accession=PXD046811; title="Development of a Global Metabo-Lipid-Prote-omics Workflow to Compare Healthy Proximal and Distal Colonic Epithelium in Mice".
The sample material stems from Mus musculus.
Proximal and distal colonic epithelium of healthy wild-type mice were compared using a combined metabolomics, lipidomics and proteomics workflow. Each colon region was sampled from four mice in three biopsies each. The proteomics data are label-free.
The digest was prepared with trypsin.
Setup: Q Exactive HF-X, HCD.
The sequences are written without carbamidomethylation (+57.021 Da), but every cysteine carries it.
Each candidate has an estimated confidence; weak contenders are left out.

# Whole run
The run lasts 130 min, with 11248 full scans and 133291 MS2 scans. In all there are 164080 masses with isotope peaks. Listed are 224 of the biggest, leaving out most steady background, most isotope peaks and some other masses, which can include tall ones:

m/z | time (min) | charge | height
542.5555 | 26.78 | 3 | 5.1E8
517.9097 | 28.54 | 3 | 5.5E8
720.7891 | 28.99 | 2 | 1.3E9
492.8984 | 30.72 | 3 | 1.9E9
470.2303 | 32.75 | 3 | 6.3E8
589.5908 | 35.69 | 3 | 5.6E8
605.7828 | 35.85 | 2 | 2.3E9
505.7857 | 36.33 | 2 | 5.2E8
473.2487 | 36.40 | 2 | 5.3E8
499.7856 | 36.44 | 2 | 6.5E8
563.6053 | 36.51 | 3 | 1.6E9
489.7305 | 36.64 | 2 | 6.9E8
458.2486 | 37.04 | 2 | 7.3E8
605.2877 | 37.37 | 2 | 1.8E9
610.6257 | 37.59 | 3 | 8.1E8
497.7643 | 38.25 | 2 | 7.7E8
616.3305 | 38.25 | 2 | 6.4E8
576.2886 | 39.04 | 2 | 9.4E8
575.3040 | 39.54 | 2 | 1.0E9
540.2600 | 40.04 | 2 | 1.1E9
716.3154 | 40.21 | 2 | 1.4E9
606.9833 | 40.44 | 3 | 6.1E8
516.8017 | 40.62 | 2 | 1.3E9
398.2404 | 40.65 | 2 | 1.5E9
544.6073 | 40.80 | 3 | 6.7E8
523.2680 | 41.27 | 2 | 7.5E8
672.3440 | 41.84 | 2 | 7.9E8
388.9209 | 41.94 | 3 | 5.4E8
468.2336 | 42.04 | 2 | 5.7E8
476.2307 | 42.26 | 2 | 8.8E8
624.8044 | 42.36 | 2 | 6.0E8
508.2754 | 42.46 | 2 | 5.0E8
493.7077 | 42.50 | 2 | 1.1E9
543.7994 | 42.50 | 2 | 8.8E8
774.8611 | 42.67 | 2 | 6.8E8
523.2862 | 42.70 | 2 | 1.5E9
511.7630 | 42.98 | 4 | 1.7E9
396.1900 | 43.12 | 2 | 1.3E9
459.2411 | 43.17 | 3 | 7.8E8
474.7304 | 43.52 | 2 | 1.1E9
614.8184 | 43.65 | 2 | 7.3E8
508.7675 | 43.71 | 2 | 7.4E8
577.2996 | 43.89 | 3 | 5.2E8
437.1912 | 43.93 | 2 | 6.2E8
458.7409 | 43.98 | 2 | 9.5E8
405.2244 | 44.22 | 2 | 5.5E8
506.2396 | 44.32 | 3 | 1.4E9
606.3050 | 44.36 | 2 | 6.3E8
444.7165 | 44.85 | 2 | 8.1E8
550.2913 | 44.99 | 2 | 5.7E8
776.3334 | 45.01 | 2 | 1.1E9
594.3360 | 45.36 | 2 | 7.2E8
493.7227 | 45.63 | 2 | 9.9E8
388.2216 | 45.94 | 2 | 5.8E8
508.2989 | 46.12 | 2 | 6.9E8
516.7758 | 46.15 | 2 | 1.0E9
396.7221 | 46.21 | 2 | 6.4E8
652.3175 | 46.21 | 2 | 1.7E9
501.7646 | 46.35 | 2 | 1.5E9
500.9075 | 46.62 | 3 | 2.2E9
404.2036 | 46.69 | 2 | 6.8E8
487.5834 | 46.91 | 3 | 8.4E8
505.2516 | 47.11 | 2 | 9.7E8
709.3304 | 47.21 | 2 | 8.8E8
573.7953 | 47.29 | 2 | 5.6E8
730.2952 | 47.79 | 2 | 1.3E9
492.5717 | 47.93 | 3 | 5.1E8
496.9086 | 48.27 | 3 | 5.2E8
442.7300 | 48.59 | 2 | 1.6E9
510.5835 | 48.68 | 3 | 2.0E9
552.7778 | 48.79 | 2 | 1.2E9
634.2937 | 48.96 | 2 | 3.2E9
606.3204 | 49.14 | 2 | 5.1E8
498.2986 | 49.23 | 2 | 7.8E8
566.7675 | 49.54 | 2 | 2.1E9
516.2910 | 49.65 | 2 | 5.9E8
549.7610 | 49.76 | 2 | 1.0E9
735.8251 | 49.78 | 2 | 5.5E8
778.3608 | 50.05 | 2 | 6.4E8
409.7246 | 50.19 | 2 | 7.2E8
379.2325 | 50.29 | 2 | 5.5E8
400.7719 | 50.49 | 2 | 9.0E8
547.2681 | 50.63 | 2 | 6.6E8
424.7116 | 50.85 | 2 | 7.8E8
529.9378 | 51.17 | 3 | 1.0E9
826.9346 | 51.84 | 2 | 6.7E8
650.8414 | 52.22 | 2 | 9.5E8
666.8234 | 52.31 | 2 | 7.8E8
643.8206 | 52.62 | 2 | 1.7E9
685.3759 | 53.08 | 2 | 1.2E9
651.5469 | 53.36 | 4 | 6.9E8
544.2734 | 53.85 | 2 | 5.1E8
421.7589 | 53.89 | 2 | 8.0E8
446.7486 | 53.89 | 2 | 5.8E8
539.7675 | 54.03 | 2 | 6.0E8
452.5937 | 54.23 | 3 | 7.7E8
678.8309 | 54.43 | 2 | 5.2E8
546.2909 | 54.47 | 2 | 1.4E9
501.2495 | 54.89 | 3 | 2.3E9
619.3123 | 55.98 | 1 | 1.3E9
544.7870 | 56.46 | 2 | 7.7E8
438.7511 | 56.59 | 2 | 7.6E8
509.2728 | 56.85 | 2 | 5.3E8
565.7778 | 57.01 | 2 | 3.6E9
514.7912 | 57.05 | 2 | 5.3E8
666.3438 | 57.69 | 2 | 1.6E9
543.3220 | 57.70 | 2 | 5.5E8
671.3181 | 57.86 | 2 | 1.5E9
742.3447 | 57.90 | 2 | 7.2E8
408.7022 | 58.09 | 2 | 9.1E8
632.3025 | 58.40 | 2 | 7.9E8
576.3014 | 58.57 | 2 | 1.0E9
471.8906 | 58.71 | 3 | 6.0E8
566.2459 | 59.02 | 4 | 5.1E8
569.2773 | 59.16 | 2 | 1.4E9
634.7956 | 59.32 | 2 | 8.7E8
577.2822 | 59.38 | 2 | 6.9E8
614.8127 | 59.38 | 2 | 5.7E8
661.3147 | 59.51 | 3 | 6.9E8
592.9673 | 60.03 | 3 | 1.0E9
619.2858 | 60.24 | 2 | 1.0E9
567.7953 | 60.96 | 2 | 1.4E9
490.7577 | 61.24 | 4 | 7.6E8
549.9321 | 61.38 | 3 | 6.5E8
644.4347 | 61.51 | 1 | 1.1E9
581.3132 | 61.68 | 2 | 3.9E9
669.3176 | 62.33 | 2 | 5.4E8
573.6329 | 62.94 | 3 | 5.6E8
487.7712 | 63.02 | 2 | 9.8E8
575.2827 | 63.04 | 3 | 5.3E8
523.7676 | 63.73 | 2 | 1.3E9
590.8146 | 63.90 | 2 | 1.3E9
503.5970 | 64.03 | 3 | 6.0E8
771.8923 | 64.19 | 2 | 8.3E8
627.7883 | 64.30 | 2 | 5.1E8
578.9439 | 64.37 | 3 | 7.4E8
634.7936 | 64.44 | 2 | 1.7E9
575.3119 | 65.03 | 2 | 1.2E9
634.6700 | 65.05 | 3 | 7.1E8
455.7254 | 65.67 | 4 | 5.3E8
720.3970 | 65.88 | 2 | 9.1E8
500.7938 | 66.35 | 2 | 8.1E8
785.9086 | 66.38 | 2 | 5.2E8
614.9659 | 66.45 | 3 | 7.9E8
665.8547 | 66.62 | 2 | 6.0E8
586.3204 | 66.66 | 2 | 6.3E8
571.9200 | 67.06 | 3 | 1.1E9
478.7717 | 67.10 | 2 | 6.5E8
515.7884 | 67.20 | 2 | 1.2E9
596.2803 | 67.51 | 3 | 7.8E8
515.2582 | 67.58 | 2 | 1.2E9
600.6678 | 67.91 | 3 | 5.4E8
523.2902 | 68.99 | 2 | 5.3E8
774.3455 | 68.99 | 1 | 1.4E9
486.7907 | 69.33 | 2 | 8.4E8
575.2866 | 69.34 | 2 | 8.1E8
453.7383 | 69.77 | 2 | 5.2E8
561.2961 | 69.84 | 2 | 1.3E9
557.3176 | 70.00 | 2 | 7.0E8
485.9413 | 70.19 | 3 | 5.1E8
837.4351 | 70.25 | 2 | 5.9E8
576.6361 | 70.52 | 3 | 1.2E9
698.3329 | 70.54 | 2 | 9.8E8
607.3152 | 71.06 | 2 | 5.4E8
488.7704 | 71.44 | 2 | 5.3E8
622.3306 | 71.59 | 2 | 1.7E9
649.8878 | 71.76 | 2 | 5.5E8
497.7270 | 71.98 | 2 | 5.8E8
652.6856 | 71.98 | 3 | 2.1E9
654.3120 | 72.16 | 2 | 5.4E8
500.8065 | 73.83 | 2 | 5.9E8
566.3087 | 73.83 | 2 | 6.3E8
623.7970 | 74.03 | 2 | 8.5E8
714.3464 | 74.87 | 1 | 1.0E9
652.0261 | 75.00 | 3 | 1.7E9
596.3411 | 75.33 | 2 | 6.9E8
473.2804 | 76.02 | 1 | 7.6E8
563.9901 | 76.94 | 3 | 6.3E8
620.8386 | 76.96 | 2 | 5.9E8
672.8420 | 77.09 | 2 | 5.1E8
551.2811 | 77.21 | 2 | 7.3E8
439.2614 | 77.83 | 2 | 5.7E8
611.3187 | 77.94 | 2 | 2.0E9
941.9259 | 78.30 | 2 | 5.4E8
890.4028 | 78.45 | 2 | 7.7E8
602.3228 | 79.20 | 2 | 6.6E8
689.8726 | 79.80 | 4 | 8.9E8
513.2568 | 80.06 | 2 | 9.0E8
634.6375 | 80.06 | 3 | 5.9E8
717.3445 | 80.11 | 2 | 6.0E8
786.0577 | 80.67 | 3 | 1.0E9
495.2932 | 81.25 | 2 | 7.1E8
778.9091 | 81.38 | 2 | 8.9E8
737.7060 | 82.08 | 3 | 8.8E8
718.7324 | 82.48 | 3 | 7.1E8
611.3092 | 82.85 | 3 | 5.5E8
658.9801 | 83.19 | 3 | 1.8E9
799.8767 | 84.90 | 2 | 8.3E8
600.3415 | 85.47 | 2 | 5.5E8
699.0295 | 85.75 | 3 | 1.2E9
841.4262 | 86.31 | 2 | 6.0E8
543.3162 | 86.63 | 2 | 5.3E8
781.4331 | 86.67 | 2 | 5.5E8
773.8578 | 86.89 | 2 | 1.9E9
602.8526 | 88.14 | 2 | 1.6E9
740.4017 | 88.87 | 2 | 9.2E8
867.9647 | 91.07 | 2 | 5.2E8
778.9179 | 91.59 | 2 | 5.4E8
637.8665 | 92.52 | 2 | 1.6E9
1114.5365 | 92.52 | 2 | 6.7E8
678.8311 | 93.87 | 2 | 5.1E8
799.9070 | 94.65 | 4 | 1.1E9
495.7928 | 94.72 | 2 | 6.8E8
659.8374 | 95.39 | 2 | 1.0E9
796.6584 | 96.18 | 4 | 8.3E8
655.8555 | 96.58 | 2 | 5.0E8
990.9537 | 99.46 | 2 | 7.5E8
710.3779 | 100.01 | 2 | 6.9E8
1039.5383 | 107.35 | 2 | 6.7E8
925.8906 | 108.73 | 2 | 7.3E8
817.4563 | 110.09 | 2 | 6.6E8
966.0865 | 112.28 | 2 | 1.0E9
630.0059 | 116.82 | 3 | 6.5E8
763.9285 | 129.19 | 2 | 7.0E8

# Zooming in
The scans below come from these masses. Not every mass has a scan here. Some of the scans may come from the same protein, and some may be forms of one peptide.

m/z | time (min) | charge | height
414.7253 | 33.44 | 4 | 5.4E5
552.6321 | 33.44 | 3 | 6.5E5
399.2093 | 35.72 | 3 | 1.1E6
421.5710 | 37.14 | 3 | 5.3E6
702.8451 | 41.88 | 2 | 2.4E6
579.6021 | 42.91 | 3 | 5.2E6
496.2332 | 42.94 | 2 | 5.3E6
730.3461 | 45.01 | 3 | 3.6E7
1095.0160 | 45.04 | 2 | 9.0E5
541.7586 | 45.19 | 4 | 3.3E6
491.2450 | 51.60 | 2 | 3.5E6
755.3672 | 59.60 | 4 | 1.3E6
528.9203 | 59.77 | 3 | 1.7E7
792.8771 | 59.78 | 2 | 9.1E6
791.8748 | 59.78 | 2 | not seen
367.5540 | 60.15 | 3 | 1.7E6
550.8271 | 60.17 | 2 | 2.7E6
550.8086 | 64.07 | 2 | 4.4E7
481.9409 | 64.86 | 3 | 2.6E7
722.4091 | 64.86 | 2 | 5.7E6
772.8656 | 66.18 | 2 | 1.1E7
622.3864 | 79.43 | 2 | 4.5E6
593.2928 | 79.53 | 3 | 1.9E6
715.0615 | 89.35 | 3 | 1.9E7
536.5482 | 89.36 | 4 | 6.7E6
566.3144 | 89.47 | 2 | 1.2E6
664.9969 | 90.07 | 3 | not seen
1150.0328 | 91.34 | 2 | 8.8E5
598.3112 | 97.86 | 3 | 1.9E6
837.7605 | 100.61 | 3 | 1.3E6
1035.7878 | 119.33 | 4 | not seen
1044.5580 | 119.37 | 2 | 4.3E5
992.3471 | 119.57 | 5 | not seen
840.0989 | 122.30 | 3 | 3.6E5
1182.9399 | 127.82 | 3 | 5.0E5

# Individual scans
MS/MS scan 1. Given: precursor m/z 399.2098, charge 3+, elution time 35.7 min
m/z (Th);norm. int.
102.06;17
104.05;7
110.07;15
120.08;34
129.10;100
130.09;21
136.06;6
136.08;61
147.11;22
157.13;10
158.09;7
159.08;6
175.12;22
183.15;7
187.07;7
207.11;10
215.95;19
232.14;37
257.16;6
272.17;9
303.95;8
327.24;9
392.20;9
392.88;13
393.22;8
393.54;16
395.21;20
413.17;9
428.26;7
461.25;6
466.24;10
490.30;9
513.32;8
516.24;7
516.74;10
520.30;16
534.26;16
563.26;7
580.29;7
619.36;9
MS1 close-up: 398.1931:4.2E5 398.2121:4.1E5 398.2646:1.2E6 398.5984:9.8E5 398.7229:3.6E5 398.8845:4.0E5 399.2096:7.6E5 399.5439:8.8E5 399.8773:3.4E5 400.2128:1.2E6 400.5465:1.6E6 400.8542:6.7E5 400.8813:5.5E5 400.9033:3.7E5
Explained peaks: y1 +K at 147.11 | y3 +NM at 392.20 | y4 +K at 520.30 | y5 +V at 619.36 | y9²⁺ at 534.26 | y1-H2O at 129.10 | y1-NH3 at 130.09 | b4-NH3 at 413.17 | b9-NH3²⁺ at 516.74 | precursor-NH3³⁺ at 393.54 | imm E at 102.06 | imm M at 104.05 | imm F at 120.08
Plausible peptides:
- KGEDFVKNMK (confident, 99%)
Source protein: Malate dehydrogenase, mitochondrial (Mdh2, P08249)

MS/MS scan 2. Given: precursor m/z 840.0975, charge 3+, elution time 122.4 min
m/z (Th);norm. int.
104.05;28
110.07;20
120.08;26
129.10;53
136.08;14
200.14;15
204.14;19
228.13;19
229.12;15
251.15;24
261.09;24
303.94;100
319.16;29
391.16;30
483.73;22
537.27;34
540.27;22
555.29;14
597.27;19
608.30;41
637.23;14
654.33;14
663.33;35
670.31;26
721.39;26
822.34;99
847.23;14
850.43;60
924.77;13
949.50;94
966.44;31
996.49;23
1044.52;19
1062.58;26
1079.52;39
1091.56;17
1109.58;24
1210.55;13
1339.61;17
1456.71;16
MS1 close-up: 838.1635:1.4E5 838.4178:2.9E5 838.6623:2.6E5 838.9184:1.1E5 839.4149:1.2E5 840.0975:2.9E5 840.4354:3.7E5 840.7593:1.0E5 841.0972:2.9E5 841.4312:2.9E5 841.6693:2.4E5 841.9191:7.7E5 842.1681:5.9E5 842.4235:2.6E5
Explained peaks: y4 at 537.27 | y5 +A at 608.30 | y6 +L at 721.39 | y7 +E at 850.43 | y8 +V at 949.50 | y9 +L at 1062.58 | b2 +KA at 200.14 | b10 at 996.49 | b11 +I at 1109.58 | b11²⁺ at 555.29 | b13²⁺ +TD at 663.33 | b14 +M at 1456.71 | y1-H2O at 129.10 | b13-H2O²⁺ at 654.33 | internal LN at 228.13 | internal VE at 229.12 | internal NFE at 391.16 | imm M at 104.05 | imm F at 120.08
Plausible peptides:
- KAPQETLNGGITDMLVELANFEK (fairly confident, 90%)
Source protein: DNA polymerase beta (Polb, Q8K409)

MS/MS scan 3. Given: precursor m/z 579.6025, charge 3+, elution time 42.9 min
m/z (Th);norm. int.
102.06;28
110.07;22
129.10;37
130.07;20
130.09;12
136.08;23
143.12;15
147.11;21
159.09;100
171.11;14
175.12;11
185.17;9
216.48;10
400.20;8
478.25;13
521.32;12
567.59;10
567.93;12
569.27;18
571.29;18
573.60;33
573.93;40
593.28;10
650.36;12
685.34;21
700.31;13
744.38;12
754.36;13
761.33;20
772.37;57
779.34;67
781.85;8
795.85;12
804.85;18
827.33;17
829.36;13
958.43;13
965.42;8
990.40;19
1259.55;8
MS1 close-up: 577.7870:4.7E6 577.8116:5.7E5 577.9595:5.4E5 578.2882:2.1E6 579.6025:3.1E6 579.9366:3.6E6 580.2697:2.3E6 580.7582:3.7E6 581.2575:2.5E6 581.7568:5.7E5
Explained peaks: y1 +K at 147.11 | y4 +HGH at 478.25 | y5 +D at 593.28 | y7 +GE at 779.34 | y8 +W at 965.42 | b4 at 571.29 | b5 +N at 685.34 | b6 +S at 772.37 | b10 at 1259.55 | b13²⁺ +HGH at 795.85 | y1-H2O at 129.10 | y1-NH3 at 130.09 | y7-H2O at 761.33 | b6-H2O at 754.36 | a6 at 744.38 | precursor-H2O³⁺ at 573.60 | precursor-NH3³⁺ at 573.93 | imm E at 102.06 | imm H at 110.07 | imm W at 159.09
Plausible peptides:
- WRVENSWGEDHGHK (confident, 98%)
Source protein: Bleomycin hydrolase (Blmh, Q8R016)

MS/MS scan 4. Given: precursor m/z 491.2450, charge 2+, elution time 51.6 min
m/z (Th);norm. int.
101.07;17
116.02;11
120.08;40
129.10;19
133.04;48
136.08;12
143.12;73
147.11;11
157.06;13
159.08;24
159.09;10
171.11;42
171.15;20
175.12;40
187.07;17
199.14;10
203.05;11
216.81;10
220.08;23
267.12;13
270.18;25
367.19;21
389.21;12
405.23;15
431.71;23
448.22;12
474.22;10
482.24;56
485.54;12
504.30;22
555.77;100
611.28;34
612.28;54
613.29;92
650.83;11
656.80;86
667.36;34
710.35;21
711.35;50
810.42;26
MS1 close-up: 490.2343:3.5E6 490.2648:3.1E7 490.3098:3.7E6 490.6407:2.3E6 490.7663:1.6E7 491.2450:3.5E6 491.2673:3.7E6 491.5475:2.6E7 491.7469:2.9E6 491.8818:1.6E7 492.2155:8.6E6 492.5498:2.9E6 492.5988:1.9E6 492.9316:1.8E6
Explained peaks: y1 +R at 175.12 | y3 +MV at 405.23 | y4 +V at 504.30 | y5 +Y at 667.36 | b2 +DA at 187.07 | a2 at 159.08 | precursor-H2O²⁺ at 482.24 | imm Q at 101.07 | imm Y at 136.08
Plausible peptides:
- DAQYVMVR (confident, 99%)
Source protein: Desmoglein-2 (Dsg2, O55111)

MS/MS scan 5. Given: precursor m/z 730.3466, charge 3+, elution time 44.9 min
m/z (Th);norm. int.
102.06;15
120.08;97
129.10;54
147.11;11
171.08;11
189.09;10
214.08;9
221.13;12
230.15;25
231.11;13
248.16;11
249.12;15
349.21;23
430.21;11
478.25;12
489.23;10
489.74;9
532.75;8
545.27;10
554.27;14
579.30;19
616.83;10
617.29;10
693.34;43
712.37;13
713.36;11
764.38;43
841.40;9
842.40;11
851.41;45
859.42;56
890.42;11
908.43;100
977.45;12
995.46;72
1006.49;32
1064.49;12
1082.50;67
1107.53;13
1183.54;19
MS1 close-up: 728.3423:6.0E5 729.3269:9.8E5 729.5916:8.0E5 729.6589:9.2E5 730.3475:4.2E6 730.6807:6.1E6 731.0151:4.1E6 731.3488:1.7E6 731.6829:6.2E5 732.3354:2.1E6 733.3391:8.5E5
Explained peaks: y1 +K at 147.11 | y2 +T at 248.16 | y3 +T at 349.21 | y4 +E at 478.25 | y5 +T at 579.30 | y6 +N at 693.34 | y7 +A at 764.38 | y8 +S at 851.41 | y9 +G at 908.43 | y10 +S at 995.46 | y11 +S at 1082.50 | y12 +T at 1183.54 | b2 +TK at 230.15 | b6 at 617.29 | b8 +LE at 859.42 | b8²⁺ at 430.21 | b9 +F at 1006.49 | b10 +T at 1107.53 | b10²⁺ at 554.27 | y1-H2O at 129.10 | y4-NH3²⁺ at 231.11 | y9-H2O at 890.42 | y10-H2O at 977.45 | y10-H2O²⁺ at 489.23 | y11-H2O at 1064.49 | y11-H2O²⁺ at 532.75 | b7-H2O at 712.37 | b8-H2O at 841.40 | b10-H2O²⁺ at 545.27 | internal TS-H2O at 171.08 | internal TS at 189.09 | internal FT-CO at 221.13 | internal FT at 249.12 | imm E at 102.06 | imm F at 120.08
Plausible peptides:
- TKSENGLEFTSSGSANTETTK (confident, 99%)
Source protein: Non-selective voltage-gated ion channel VDAC1 (Vdac1, Q60932)

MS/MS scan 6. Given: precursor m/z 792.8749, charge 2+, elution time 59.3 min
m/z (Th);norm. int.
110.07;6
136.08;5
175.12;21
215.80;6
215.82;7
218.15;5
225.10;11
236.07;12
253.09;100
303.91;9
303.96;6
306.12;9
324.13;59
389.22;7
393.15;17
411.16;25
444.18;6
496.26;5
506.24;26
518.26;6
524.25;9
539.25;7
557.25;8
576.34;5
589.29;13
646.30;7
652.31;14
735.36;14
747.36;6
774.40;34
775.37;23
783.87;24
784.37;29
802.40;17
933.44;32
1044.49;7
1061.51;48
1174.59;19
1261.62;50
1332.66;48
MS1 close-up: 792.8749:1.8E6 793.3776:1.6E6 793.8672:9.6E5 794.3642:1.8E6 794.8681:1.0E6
Explained peaks: y1 +R at 175.12 | y3 +VD at 389.22 | y4 +E at 518.26 | y5 +A at 589.29 | y7 +NV at 802.40 | y8 +M at 933.44 | y9 +Q at 1061.51 | y10 +I at 1174.59 | y11 +S at 1261.62 | y12 +A at 1332.66 | y13²⁺ +H at 735.36 | b2 +DH at 253.09 | b3 +A at 324.13 | b4 +S at 411.16 | b5 +I at 524.25 | b6 +Q at 652.31 | y9-NH3 at 1044.49 | b3-H2O at 306.12 | b4-H2O at 393.15 | b5-H2O at 506.24 | a2 at 225.10 | precursor-H2O²⁺ at 783.87 | precursor-NH3²⁺ at 784.37 | imm H at 110.07
Plausible peptides:
- DHASIQMNVAEVDR (confident, 99%)
Source protein: Small ribosomal subunit protein eS21 (Rps21, Q9CQR2)

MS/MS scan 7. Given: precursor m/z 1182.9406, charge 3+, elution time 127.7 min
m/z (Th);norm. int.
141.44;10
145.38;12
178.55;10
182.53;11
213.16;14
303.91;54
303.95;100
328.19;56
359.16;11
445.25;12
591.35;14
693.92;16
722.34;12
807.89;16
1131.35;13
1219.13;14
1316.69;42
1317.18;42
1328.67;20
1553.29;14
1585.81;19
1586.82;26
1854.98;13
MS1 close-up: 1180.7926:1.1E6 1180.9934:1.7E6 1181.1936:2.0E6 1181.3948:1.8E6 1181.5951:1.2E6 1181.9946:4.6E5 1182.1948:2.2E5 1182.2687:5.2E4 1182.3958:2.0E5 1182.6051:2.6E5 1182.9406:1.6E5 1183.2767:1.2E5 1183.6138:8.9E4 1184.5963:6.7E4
Explained peaks: y5 at 591.35 | y12 at 1328.67 | y15 +GSI at 1585.81 | y24²⁺ at 1316.69 | b2 +VL at 213.16 | b3 +D at 328.19 | internal PVFT at 445.25 | y15 13C at 1586.82
Plausible peptides:
- VLDINDNEPVFTQEVFVGSIEELSAAHTLVMK at M+2 (tentative, 55%)
Source protein: Desmoglein-2 (Dsg2, O55111), if the peptide is right

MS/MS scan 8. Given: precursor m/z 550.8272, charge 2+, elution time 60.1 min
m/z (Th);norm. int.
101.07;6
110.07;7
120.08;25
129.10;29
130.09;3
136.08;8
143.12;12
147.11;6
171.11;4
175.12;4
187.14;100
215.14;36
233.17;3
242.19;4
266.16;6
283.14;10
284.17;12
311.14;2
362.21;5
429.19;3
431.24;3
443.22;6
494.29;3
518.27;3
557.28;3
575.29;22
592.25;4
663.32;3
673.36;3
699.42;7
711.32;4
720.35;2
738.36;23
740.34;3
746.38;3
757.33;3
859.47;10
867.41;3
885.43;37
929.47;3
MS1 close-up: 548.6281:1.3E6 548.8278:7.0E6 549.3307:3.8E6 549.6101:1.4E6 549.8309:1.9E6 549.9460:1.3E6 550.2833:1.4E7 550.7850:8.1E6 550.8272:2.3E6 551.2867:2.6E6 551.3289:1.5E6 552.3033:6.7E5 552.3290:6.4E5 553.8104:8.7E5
Explained peaks: y1 +K at 147.11 | y6 at 746.38 | y7 +L at 859.47 | y8²⁺ +K at 494.29 | b2 +LK at 242.19 | y1-H2O at 129.10 | y1-NH3 at 130.09
Plausible peptides:
- LKLVNEAWK (fairly confident, 90%)
Source protein: Transcription factor A, mitochondrial (Tfam, P40630)
Likely also present: TLFYGSFHK (2+, m/z 550.28): b2 at 215.14 | y2 at 284.17 | b3 at 362.21 | y3 at 431.24 | y4 at 518.27 | y5 at 575.29 | y6 at 738.36 | y7 at 885.43

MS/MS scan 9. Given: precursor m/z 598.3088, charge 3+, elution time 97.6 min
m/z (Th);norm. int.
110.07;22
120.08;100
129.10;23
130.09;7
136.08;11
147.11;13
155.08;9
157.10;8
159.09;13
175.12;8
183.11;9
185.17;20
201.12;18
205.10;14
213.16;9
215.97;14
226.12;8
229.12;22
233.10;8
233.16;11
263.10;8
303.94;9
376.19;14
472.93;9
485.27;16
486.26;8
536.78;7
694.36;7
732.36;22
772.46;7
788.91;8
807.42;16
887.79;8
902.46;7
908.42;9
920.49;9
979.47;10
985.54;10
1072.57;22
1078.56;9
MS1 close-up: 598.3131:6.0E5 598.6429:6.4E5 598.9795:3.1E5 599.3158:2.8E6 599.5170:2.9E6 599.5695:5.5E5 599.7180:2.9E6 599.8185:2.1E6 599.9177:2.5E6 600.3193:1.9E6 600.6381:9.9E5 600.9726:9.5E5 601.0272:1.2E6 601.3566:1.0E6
Explained peaks: y1 +K at 147.11 | y9 at 985.54 | y10 +S at 1072.57 | y10²⁺ at 536.78 | b2 +LD at 229.12 | b3 +F at 376.19 | y1-H2O at 129.10 | y1-NH3 at 130.09 | a2 at 201.12 | internal TM-CO at 205.10 | internal TM at 233.10 | internal DF at 263.10 | imm H at 110.07 | imm F at 120.08
Plausible peptides:
- LDFLTMSSTDLHTALK (fairly confident, 90%)
Source protein: UDP-glucuronosyltransferase (Ugt2b34, Q8K154)

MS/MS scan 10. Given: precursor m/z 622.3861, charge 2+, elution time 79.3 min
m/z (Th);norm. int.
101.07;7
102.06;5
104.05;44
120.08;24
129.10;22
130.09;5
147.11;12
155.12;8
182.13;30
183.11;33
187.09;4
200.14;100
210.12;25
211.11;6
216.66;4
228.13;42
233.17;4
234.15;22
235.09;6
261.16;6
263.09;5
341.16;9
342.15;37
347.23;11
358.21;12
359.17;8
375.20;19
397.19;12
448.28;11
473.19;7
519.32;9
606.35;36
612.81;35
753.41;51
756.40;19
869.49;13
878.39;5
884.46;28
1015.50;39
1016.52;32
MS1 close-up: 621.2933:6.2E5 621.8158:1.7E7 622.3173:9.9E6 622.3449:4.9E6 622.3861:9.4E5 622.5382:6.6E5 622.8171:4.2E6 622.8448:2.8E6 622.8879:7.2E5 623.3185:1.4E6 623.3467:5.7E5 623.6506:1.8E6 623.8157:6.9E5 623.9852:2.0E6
Explained peaks: y1 +K at 147.11 | y2 +N at 261.16 | y1-H2O at 129.10 | y1-NH3 at 130.09
Plausible peptides:
- KLDLSIIVTNK (tentative, 60%)
Source protein: Desmoglein-2 (Dsg2, O55111), if the peptide is right
Likely also present: QVMMFSATLSK (2+, m/z 621.82): b2 at 228.13 | y2 at 234.15 | y3 at 347.23 | b3 at 359.17 | y4 at 448.28 | y5 at 519.32 | y6 at 606.35 | y7 at 753.41 | y8 at 884.46 | y9 at 1015.50

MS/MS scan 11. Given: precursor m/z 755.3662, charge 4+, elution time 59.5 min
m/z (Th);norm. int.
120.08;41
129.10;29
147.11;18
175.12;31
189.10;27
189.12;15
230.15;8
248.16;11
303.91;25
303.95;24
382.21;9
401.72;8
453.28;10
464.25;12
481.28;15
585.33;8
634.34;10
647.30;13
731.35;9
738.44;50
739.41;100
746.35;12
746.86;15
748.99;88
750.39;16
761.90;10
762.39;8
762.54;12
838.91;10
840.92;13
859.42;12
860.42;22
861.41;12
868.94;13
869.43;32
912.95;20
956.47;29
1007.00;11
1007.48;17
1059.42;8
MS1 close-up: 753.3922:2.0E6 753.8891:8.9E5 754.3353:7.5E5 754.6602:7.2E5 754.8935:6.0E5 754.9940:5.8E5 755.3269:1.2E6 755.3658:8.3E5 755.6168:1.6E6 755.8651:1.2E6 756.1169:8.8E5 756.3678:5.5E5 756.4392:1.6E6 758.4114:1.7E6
Relative to scan 5, this peptide measures about 829.42 Da heavier. Recurring here: that scan's b2, b8, y1 and y2.
Explained peaks: y1 +K at 147.11 | y2 +T at 248.16 | y6 at 634.34 | y14²⁺ at 761.90 | y16²⁺ +SA at 840.92 | y17²⁺ +G at 869.43 | y18²⁺ +S at 912.95 | y19²⁺ +S at 956.47 | y20²⁺ +T at 1007.00 | b2 +TK at 230.15 | b8 at 859.42 | y1-H2O at 129.10 | y7-H2O at 731.35 | y17-H2O²⁺ at 860.42 | imm F at 120.08
Plausible peptides:
- TKSENGLEFTSSGSANTETTKVN[+0.9840]GSLETK (leaning, 70%)
- TKSENGLEFTSSGSAN[+0.9840]TETTKVNGSLETK (doubtful, 15%)
Positional isomers that this scan does not fully resolve.
Source protein: Non-selective voltage-gated ion channel VDAC1 (Vdac1, Q60932)

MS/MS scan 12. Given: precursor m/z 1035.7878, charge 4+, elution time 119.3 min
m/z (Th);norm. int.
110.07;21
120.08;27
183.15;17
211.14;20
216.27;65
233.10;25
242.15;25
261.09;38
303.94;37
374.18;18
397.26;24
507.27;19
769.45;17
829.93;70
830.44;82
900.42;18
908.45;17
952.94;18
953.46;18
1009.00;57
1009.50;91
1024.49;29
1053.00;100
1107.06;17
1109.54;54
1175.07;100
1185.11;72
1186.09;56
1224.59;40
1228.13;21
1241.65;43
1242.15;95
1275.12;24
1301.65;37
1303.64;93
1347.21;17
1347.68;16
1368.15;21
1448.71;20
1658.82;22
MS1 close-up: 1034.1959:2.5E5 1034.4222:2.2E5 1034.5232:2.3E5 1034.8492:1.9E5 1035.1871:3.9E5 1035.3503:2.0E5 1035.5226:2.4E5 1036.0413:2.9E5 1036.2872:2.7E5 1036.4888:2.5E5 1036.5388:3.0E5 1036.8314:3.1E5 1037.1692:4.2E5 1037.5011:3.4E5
Explained peaks: y3 +HLK at 397.26 | y11 at 1301.65 | y12 +F at 1448.71 | y14²⁺ +PL at 829.93 | b9 at 900.42 | b19²⁺ at 1009.00 | b21²⁺ +PV at 1107.06 | b23²⁺ +VG at 1185.11 | b24²⁺ +I at 1241.65 | imm H at 110.07 | imm F at 120.08 | y14²⁺ 13C at 830.44 | b19²⁺ 13C at 1009.50 | b24²⁺ 13C at 1242.15
Plausible peptides:
- AFITHGGTN[+0.9840]GIYEAIYHGIPVVGIPLFGDQYDNIVHLK (tentative, 50%)
Source protein: UDP-glucuronosyltransferase (Ugt2b34, Q8K154), if the peptide is right

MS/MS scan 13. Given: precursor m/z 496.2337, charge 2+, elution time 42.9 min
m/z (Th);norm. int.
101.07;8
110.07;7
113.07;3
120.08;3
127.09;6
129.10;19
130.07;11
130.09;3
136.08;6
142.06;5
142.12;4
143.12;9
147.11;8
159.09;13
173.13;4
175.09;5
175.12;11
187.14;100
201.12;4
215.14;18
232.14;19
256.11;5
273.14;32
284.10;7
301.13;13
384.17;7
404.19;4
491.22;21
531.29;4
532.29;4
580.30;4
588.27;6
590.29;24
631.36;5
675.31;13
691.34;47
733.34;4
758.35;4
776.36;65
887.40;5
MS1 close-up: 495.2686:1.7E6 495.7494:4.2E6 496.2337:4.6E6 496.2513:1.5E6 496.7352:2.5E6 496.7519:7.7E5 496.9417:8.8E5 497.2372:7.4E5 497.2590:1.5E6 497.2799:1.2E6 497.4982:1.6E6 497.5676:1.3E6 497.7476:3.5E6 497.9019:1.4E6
Explained peaks: y1 +R at 175.12 | y2 +G at 232.14 | y4 +GD at 404.19 | y5 +S at 491.22 | y6 +V at 590.29 | y7 +T at 691.34 | b2 +NW at 301.13 | b5 +TVS at 588.27 | b2-NH3 at 284.10 | b3-H2O at 384.17 | a2 at 273.14 | imm W at 159.09
Plausible peptides:
- NWTVSGDGR (confident, 99%)
Source protein: Ubiquinol-cytochrome-c reductase complex assembly factor 3 (Uqcc3, Q8K2T4)

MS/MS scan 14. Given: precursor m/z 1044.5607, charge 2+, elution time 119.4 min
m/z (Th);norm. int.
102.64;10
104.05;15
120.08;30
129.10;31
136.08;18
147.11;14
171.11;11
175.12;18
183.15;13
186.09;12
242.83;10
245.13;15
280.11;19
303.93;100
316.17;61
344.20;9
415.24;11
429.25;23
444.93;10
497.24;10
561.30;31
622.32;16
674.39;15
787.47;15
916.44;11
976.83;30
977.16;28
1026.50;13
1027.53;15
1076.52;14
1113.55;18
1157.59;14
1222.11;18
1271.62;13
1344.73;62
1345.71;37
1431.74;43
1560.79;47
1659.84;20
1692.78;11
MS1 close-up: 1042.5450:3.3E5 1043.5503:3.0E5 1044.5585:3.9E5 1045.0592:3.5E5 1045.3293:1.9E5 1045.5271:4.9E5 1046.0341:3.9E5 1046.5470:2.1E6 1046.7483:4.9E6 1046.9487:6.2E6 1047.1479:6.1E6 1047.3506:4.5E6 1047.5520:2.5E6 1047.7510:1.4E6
Explained peaks: y1 +R at 175.12 | y5 at 561.30 | y6 +L at 674.39 | y7 +L at 787.47 | y12 at 1344.73 | y13 +S at 1431.74 | y14 +E at 1560.79 | y15 +V at 1659.84 | b2 +ML at 245.13 | b3 +A at 316.17 | b4 +L at 429.25 | imm M at 104.05
Plausible peptides:
- MLALVESPESMILLGSIER (confident, 99%)
Source protein: Chloride channel protein 2 (Clcn2, Q9R0A1)

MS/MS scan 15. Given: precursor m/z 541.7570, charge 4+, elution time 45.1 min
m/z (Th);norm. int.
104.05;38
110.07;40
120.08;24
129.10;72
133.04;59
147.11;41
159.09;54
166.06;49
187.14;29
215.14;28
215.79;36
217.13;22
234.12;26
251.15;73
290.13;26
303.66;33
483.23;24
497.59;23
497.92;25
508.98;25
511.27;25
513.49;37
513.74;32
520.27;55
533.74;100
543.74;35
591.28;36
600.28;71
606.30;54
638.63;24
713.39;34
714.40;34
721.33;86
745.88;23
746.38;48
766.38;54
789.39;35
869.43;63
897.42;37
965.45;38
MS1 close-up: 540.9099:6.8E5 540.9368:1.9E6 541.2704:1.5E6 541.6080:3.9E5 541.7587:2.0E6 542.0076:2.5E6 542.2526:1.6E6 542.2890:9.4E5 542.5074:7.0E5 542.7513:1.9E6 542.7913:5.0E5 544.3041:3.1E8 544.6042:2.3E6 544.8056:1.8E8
Explained peaks: y1 +K at 147.11 | y5 at 606.30 | y5²⁺ at 303.66 | y6 +D at 721.33 | y8 +PF at 965.45 | y8²⁺ at 483.23 | y16³⁺ at 638.63 | y17⁴⁺ +H at 513.49 | b2 +IH at 251.15 | b9²⁺ at 520.27 | b10²⁺ +C at 600.28 | y1-H2O at 129.10 | b9-H2O²⁺ at 511.27 | b10-H2O²⁺ at 591.28 | imm H at 110.07 | imm F at 120.08 | imm C(cam) at 133.04 | y17⁴⁺ 13C at 513.74
Plausible peptides:
- IHTGDRPYVCPFDGCNKK (fairly confident, 90%)
Source protein: Transcriptional repressor protein YY1 (Yy1, Q00899)

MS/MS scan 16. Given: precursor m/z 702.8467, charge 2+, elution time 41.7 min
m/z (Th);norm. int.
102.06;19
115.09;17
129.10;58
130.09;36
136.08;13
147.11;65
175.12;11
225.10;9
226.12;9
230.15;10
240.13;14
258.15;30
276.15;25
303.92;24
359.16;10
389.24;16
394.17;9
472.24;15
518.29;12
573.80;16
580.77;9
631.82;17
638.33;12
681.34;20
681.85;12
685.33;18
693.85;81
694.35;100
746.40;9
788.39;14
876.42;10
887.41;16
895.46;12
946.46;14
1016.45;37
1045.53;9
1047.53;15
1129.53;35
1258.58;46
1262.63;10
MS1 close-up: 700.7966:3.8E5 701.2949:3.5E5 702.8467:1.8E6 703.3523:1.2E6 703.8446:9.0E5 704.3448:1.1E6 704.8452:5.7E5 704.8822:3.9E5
Explained peaks: y1 +K at 147.11 | y2 +E at 276.15 | y3 +L at 389.24 | y4 +E at 518.29 | y9²⁺ at 573.80 | y10²⁺ +E at 638.33 | b7 at 887.41 | b8 +E at 1016.45 | b9 +L at 1129.53 | b10 +E at 1258.58 | y1-H2O at 129.10 | y1-NH3 at 130.09 | y2-H2O at 258.15 | a1 at 102.06 | precursor-H2O²⁺ at 693.85 | precursor-NH3²⁺ at 694.35
Plausible peptides:
- EETLREEELEK (confident, 99%)
Source protein: Small ribosomal subunit protein mS25 (Mrps25, Q9D125)

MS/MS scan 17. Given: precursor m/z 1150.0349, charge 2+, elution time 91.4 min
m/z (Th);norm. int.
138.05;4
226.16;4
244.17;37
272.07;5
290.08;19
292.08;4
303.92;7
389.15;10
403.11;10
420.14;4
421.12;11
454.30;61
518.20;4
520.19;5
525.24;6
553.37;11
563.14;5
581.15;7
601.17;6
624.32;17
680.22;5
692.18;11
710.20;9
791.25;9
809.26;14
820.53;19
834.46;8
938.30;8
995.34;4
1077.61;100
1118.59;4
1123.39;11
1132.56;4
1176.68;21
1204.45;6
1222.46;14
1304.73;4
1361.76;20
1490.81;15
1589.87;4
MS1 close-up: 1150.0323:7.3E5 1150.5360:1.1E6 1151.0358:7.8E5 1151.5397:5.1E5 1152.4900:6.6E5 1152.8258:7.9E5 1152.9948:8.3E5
Explained peaks: y2 +PK at 244.17 | y4 +PL at 454.30 | y5 +V at 553.37 | y8 +PGL at 820.53 | y10 +PC at 1077.61 | y11 +V at 1176.68 | y12 +Q at 1304.73 | y13 +G at 1361.76 | y14 +E at 1490.81 | y15 +V at 1589.87 | b2 +EC at 290.08 | b3 +M at 421.12 | b4 +C at 581.15 | b5 +E at 710.20 | b6 +V at 809.26 | b7 +E at 938.30 | b8 +G at 995.34 | b9 +Q at 1123.39 | b10 +V at 1222.46 | y2-H2O at 226.16 | b2-H2O at 272.07 | b3-H2O at 403.11 | b4-H2O at 563.14 | b5-H2O at 692.18 | b6-H2O at 791.25 | b10-H2O at 1204.45 | internal CM at 292.08 | internal CEV at 389.15 | internal CEVE at 518.20 | internal MCEV at 520.19 | internal PCPGLV at 624.32
Plausible peptides:
- ECMCEVEGQVPCPGLVPLPK (confident, 99%)
Source protein: Small ribosomal subunit protein mS25 (Mrps25, Q9D125)

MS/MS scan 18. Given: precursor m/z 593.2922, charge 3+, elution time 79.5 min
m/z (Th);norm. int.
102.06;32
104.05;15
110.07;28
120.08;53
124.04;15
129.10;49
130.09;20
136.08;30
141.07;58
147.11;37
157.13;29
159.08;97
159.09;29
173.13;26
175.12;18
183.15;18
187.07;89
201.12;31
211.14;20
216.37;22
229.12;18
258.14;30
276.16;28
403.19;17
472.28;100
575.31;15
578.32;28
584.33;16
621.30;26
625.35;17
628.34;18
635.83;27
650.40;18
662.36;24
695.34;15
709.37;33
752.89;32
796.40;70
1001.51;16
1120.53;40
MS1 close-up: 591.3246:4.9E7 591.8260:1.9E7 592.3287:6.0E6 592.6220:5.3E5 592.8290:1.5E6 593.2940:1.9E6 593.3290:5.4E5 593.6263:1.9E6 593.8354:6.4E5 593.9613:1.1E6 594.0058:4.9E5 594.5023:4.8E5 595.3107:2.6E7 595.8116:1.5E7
Explained peaks: y1 +K at 147.11 | y2 +E at 276.16 | y4 +PV at 472.28 | y10²⁺ at 578.32 | y11²⁺ +D at 635.83 | y12²⁺ +F at 709.37 | y13²⁺ +S at 752.89 | y14²⁺ +S at 796.40 | b2 +GE at 187.07 | y1-H2O at 129.10 | y1-NH3 at 130.09 | y2-H2O at 258.14 | a2 at 159.08 | internal DL-CO at 201.12 | internal DL at 229.12 | imm E at 102.06 | imm F at 120.08
Plausible peptides:
- GESSFDLADRLDPVEK (confident, 99%)
Source protein: Extracellular superoxide dismutase [Cu-Zn] (Sod3, O09164)

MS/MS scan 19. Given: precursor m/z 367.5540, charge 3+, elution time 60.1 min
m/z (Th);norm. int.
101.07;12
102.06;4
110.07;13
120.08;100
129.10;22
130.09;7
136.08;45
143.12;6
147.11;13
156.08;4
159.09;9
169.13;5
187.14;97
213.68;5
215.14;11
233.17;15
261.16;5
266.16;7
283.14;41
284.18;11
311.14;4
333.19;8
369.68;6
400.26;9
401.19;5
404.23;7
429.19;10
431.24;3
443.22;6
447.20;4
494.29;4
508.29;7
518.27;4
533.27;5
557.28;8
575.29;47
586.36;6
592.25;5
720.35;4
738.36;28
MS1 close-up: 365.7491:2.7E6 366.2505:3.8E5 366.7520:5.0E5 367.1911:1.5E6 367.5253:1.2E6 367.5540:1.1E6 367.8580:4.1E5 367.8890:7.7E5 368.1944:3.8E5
Explained peaks: y1 +K at 147.11 | y2 +W at 333.19 | y3 +A at 404.23 | y4 +E at 533.27 | y8²⁺ at 494.29 | y1-H2O at 129.10 | y1-NH3 at 130.09 | b3-H2O²⁺ at 169.13 | imm E at 102.06 | imm W at 159.09
Plausible peptides:
- LKLVNEAWK (fairly confident, 90%)
Source protein: Transcription factor A, mitochondrial (Tfam, P40630)
Likely also present: TLFYGSFHK (3+, m/z 367.19): b2 at 215.14 | y3 at 431.24 | y4 at 518.27 | y5 at 575.29 | y6 at 738.36

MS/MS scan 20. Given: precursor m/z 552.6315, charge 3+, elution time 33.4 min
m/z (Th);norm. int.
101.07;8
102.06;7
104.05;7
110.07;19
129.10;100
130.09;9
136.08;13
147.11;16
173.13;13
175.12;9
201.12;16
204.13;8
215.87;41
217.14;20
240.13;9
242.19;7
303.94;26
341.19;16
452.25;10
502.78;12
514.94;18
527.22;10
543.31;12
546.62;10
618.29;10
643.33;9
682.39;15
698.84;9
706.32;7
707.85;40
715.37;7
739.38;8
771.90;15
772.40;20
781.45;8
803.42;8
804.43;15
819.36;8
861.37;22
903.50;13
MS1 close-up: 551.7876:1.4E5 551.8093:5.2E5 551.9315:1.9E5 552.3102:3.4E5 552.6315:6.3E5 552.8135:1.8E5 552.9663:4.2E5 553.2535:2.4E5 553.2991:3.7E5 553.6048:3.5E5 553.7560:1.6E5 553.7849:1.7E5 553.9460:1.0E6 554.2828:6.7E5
Explained peaks: y1 +K at 147.11 | y2 +G at 204.13 | y3 +H at 341.19 | y6 +ELV at 682.39 | y7 +V at 781.45 | y11²⁺ at 643.33 | y12²⁺ +E at 707.85 | y13²⁺ +K at 771.90 | y13³⁺ at 514.94 | b2 +IK at 242.19 | b5 +ECS at 618.29 | y1-H2O at 129.10 | y1-NH3 at 130.09 | y12-H2O²⁺ at 698.84 | imm E at 102.06 | imm H at 110.07 | y13²⁺ 13C at 772.40
Plausible peptides:
- IKECSEKVELVHGK (confident, 99%)
Source protein: Cytoskeleton-associated protein 5 (Ckap5, A2AGT5)

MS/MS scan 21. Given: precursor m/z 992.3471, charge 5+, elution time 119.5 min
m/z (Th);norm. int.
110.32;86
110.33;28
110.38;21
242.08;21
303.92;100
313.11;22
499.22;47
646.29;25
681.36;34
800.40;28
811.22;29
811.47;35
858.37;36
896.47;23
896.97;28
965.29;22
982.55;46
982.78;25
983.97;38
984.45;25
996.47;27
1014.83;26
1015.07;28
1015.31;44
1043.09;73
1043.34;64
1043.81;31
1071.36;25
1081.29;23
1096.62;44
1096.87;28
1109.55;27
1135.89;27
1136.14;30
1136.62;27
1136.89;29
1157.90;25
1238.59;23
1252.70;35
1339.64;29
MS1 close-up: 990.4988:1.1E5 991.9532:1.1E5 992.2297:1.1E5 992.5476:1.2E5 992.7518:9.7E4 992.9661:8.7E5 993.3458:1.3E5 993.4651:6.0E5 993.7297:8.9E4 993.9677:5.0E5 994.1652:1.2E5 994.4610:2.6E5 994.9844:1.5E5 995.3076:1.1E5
Explained peaks: none made
Plausible peptides: no confident match

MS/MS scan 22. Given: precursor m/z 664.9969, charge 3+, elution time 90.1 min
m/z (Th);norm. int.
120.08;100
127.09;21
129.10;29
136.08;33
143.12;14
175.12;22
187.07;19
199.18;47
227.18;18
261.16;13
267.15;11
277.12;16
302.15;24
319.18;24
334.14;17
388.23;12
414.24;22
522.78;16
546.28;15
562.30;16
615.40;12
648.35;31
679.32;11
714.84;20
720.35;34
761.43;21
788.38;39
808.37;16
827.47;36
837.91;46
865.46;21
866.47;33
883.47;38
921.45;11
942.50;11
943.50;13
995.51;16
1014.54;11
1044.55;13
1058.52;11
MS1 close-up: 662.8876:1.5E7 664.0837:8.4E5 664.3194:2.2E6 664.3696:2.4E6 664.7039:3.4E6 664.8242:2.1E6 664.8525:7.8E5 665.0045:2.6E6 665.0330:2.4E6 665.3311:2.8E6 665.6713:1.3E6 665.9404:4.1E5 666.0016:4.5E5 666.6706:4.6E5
Explained peaks: y1 +R at 175.12 | y4 +VGG at 388.23 | y7 +SNM at 720.35 | imm Y at 136.08
Plausible peptides:
- YNKLYTVDYLSNMVGGR (tentative, 60%)
Source protein: Bleomycin hydrolase (Blmh, Q8R016), if the peptide is right

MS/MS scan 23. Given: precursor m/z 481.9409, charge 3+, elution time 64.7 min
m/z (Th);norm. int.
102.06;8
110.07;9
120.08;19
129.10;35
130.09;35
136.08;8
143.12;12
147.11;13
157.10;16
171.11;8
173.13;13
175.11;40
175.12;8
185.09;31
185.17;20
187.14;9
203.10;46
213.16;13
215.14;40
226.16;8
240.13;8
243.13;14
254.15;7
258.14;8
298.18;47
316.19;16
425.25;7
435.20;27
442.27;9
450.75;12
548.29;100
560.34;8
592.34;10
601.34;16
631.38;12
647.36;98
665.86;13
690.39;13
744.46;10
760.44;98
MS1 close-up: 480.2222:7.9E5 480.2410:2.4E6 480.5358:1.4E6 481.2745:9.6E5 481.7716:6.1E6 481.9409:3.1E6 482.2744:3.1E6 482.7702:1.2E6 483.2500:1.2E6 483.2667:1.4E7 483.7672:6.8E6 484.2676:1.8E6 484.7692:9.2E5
Explained peaks: y1 +K at 147.11 | y5 at 631.38 | y10²⁺ at 601.34 | b2 +EL at 243.13 | y1-H2O at 129.10 | y1-NH3 at 130.09 | y2-NH3 at 258.14 | y10-H2O²⁺ at 592.34 | b5-H2O²⁺ at 298.18 | a1 at 102.06 | a2 at 215.14
Plausible peptides:
- ELKEIAEDKIQK (fairly confident, 85%)
Source protein: Transforming acidic coiled-coil-containing protein 3 (Tacc3, Q9JJ11)
Likely also present: TTLVIMER (2+, m/z 481.77): y1 at 175.12 | b2 at 203.10 | b3 at 316.19 | y3 at 435.20 | y4 at 548.29 | y5 at 647.36 | y6 at 760.44

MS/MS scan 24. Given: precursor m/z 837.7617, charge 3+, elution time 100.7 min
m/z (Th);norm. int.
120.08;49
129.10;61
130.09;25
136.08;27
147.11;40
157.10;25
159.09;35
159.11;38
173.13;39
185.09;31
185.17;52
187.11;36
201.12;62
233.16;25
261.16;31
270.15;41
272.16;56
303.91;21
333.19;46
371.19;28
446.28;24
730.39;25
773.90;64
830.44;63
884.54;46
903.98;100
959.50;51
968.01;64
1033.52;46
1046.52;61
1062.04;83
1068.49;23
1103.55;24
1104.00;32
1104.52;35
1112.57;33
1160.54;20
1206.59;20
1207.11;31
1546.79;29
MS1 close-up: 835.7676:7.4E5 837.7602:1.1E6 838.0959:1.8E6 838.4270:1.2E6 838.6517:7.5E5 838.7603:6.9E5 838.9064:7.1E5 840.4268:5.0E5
Explained peaks: y1 +K at 147.11 | y2 +W at 333.19 | y3 +L at 446.28 | y12²⁺ at 730.39 | y13 +S at 1546.79 | y13²⁺ at 773.90 | y14²⁺ +L at 830.44 | y15²⁺ +F at 903.98 | y16²⁺ +Q at 968.01 | y17²⁺ +M at 1033.52 | y18²⁺ +G at 1062.04 | y19²⁺ +T at 1112.57 | y21²⁺ +ST at 1206.59 | b2 +VS at 187.11 | y1-H2O at 129.10 | y1-NH3 at 130.09 | y16-NH3²⁺ at 959.50 | y19-H2O²⁺ at 1103.55 | b3-H2O at 270.15 | b4-H2O at 371.19 | a2 at 159.11 | internal LS-CO at 173.13 | internal LS at 201.12 | internal FL-CO at 233.16 | internal FL at 261.16 | imm F at 120.08 | imm W at 159.09
Plausible peptides:
- VSTTGMQFLSGCTEKPVIELWK (confident, 99%)
Source protein: PTB-containing, cubilin and LRP1-interacting protein (Pid1, Q3UBG2)

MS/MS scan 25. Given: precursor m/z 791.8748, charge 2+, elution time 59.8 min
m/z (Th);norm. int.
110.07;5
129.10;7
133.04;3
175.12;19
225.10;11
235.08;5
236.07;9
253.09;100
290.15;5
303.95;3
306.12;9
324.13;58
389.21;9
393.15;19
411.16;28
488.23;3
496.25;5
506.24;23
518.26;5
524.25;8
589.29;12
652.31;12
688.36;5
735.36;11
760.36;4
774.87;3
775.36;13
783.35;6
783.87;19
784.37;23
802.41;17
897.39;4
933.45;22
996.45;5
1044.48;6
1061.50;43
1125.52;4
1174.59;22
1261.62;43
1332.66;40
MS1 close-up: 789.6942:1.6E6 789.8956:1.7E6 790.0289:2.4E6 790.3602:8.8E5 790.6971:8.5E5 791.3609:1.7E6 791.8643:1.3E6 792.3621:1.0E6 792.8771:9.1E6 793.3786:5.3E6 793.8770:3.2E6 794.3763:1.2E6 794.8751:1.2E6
Explained peaks: none made
Plausible peptides: unassigned

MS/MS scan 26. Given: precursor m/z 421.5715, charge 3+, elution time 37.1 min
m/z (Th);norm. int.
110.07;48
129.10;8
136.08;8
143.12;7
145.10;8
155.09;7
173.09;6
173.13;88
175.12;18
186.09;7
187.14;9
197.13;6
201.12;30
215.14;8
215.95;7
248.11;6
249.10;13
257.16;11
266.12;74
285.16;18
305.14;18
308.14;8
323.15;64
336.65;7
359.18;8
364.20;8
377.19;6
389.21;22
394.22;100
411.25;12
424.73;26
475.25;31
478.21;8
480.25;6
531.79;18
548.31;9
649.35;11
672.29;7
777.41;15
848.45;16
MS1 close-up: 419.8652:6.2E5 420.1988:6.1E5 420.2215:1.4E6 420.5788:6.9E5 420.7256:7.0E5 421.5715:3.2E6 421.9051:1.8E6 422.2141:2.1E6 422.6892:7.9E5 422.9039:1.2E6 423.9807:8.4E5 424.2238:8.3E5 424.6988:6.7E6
Explained peaks: y1 +R at 175.12 | y3 +HV at 411.25 | y4 +H at 548.31 | y5 +T at 649.35 | y7 +GA at 777.41 | y7²⁺ at 389.21 | y8 +A at 848.45 | y8²⁺ at 424.73 | y9²⁺ +T at 475.25 | y10²⁺ +L at 531.79 | b2 +SL at 201.12 | y2-NH3 at 257.16 | y3-NH3 at 394.22 | a2 at 173.13 | internal TA-CO at 145.10 | internal TA at 173.09 | internal LT-CO at 187.14 | internal LT-H2O at 197.13 | internal LT at 215.14 | imm H at 110.07
Plausible peptides:
- SLLTAGATHHVR (confident, 99%)
Source protein: Desmoglein-2 (Dsg2, O55111)

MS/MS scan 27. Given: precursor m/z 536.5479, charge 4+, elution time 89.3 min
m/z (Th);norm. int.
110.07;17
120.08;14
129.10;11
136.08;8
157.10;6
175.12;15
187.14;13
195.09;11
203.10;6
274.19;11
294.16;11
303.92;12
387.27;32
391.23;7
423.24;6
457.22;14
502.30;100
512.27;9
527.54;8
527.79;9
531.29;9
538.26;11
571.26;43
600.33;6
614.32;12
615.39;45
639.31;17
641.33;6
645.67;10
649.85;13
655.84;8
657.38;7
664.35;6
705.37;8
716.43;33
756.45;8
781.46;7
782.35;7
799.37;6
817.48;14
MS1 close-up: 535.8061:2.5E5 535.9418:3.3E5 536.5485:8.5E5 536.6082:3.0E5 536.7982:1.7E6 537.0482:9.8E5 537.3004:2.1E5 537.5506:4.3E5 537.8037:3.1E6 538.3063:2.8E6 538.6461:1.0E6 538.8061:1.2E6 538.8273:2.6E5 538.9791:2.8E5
Explained peaks: y1 +R at 175.12 | y2 +V at 274.19 | y3 +I at 387.27 | y4 +D at 502.30 | y5 +L at 615.39 | y6 +T at 716.43 | y7 +T at 817.48 | b2 +HG at 195.09 | b3 +V at 294.16 | b4 +Y at 457.22 | b5 +N at 571.26 | b9²⁺ at 512.27 | b11²⁺ +FG at 614.32 | b13-H2O²⁺ at 705.37 | internal GV-CO at 129.10 | internal GV at 157.10 | internal TT at 203.10 | internal PNKIFG at 657.38 | imm H at 110.07 | imm F at 120.08 | imm Y at 136.08
Plausible peptides:
- HGVYNPNKIFGVTTLDIVR (confident, 99%)
Source protein: Malate dehydrogenase, mitochondrial (Mdh2, P08249)

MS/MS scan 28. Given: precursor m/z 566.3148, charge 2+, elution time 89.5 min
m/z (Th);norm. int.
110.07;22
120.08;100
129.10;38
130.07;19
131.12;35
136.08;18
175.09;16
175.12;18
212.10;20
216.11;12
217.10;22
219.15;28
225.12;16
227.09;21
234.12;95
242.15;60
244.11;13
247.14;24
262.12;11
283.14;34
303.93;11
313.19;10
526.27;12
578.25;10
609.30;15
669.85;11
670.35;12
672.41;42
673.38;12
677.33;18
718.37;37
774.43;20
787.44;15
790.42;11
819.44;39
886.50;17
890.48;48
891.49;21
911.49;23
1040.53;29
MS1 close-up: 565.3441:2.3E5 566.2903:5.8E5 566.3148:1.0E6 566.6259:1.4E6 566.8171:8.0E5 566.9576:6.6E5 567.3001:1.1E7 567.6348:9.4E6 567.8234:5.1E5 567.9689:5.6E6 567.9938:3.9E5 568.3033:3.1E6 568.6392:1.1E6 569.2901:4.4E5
Explained peaks: y4 at 609.30 | y6 +PI at 819.44 | y7 +A at 890.48 | b2 +LQ at 242.15 | b3 +A at 313.19 | y1-H2O at 129.10 | b2-NH3 at 225.12 | internal PIWE at 526.27 | imm F at 120.08
Plausible peptides:
- LQAPIWEFK (fairly confident, 90%)
Source protein: Bis(monoacylglycero)phosphate synthase CLN5 (Cln5, Q3UMW8)

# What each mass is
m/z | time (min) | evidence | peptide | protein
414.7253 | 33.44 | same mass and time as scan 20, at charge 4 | IKECSEKVELVHGK | Ckap5
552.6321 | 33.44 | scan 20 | IKECSEKVELVHGK | Ckap5
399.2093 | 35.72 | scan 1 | KGEDFVKNMK | Mdh2
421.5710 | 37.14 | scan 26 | SLLTAGATHHVR | Dsg2
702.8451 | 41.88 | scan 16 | EETLREEELEK | Mrps25
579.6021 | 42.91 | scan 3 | WRVENSWGEDHGHK | Blmh
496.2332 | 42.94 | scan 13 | NWTVSGDGR | Uqcc3
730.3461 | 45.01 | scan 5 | TKSENGLEFTSSGSANTETTK | Vdac1
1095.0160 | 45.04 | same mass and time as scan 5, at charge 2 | TKSENGLEFTSSGSANTETTK | Vdac1
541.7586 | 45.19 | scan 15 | IHTGDRPYVCPFDGCNKK | Yy1
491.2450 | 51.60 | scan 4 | DAQYVMVR | Dsg2
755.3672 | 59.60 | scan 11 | TKSENGLEFTSSGSANTETTKVN[+0.9840]GSLETK (site uncertain) | Vdac1
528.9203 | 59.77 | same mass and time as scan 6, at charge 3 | DHASIQMNVAEVDR | Rps21
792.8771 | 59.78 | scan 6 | DHASIQMNVAEVDR | Rps21
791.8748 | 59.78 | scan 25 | not assigned | -
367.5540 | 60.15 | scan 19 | LKLVNEAWK | Tfam
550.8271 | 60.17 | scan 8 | LKLVNEAWK | Tfam
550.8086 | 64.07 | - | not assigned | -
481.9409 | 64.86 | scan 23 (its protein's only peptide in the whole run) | ELKEIAEDKIQK | Tacc3 (rests on one peptide)
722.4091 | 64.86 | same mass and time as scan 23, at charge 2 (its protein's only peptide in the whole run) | ELKEIAEDKIQK | Tacc3 (rests on one peptide)
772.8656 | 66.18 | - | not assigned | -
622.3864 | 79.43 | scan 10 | KLDLSIIVTNK (uncertain) | Dsg2, if the peptide is right
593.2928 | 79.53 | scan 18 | GESSFDLADRLDPVEK | Sod3
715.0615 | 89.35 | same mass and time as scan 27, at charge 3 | HGVYNPNKIFGVTTLDIVR | Mdh2
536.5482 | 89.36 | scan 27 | HGVYNPNKIFGVTTLDIVR | Mdh2
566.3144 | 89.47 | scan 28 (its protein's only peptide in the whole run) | LQAPIWEFK | Cln5 (rests on one peptide)
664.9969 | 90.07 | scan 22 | YNKLYTVDYLSNMVGGR (uncertain) | Blmh, if the peptide is right
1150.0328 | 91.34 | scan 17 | ECMCEVEGQVPCPGLVPLPK | Mrps25
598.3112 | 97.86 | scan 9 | LDFLTMSSTDLHTALK | Ugt2b34
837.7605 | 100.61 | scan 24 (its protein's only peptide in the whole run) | VSTTGMQFLSGCTEKPVIELWK | Pid1 (rests on one peptide)
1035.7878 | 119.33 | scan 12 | AFITHGGTN[+0.9840]GIYEAIYHGIPVVGIPLFGDQYDNIVHLK (uncertain) | Ugt2b34, if the peptide is right
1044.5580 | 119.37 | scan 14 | MLALVESPESMILLGSIER | Clcn2
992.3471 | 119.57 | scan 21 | not assigned | -
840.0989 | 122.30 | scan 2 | KAPQETLNGGITDMLVELANFEK | Polb
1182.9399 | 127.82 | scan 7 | VLDINDNEPVFTQEVFVGSIEELSAAHTLVMK at M+2 (uncertain) | Dsg2, if the peptide is right

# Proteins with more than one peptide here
- Scans 1 and 27: 2 peptides of Malate dehydrogenase, mitochondrial (Mdh2, P08249). These scans cover residues 158-176 and 329-338 of its 338 residues.
- Scans 4 and 26: 2 peptides of Desmoglein-2 (Dsg2, O55111). These scans cover residues 729-740 and 1013-1020 of its 1122 residues. Scans 7 and 10 may belong here too.
- Scans 5 and 11: 2 peptides of Non-selective voltage-gated ion channel VDAC1 (Vdac1, Q60932). These scans cover residues 46-74 of its 296 residues.
- Scans 16 and 17: 2 peptides of Small ribosomal subunit protein mS25 (Mrps25, Q9D125). These scans cover residues 110-120 and 138-157 of its 171 residues.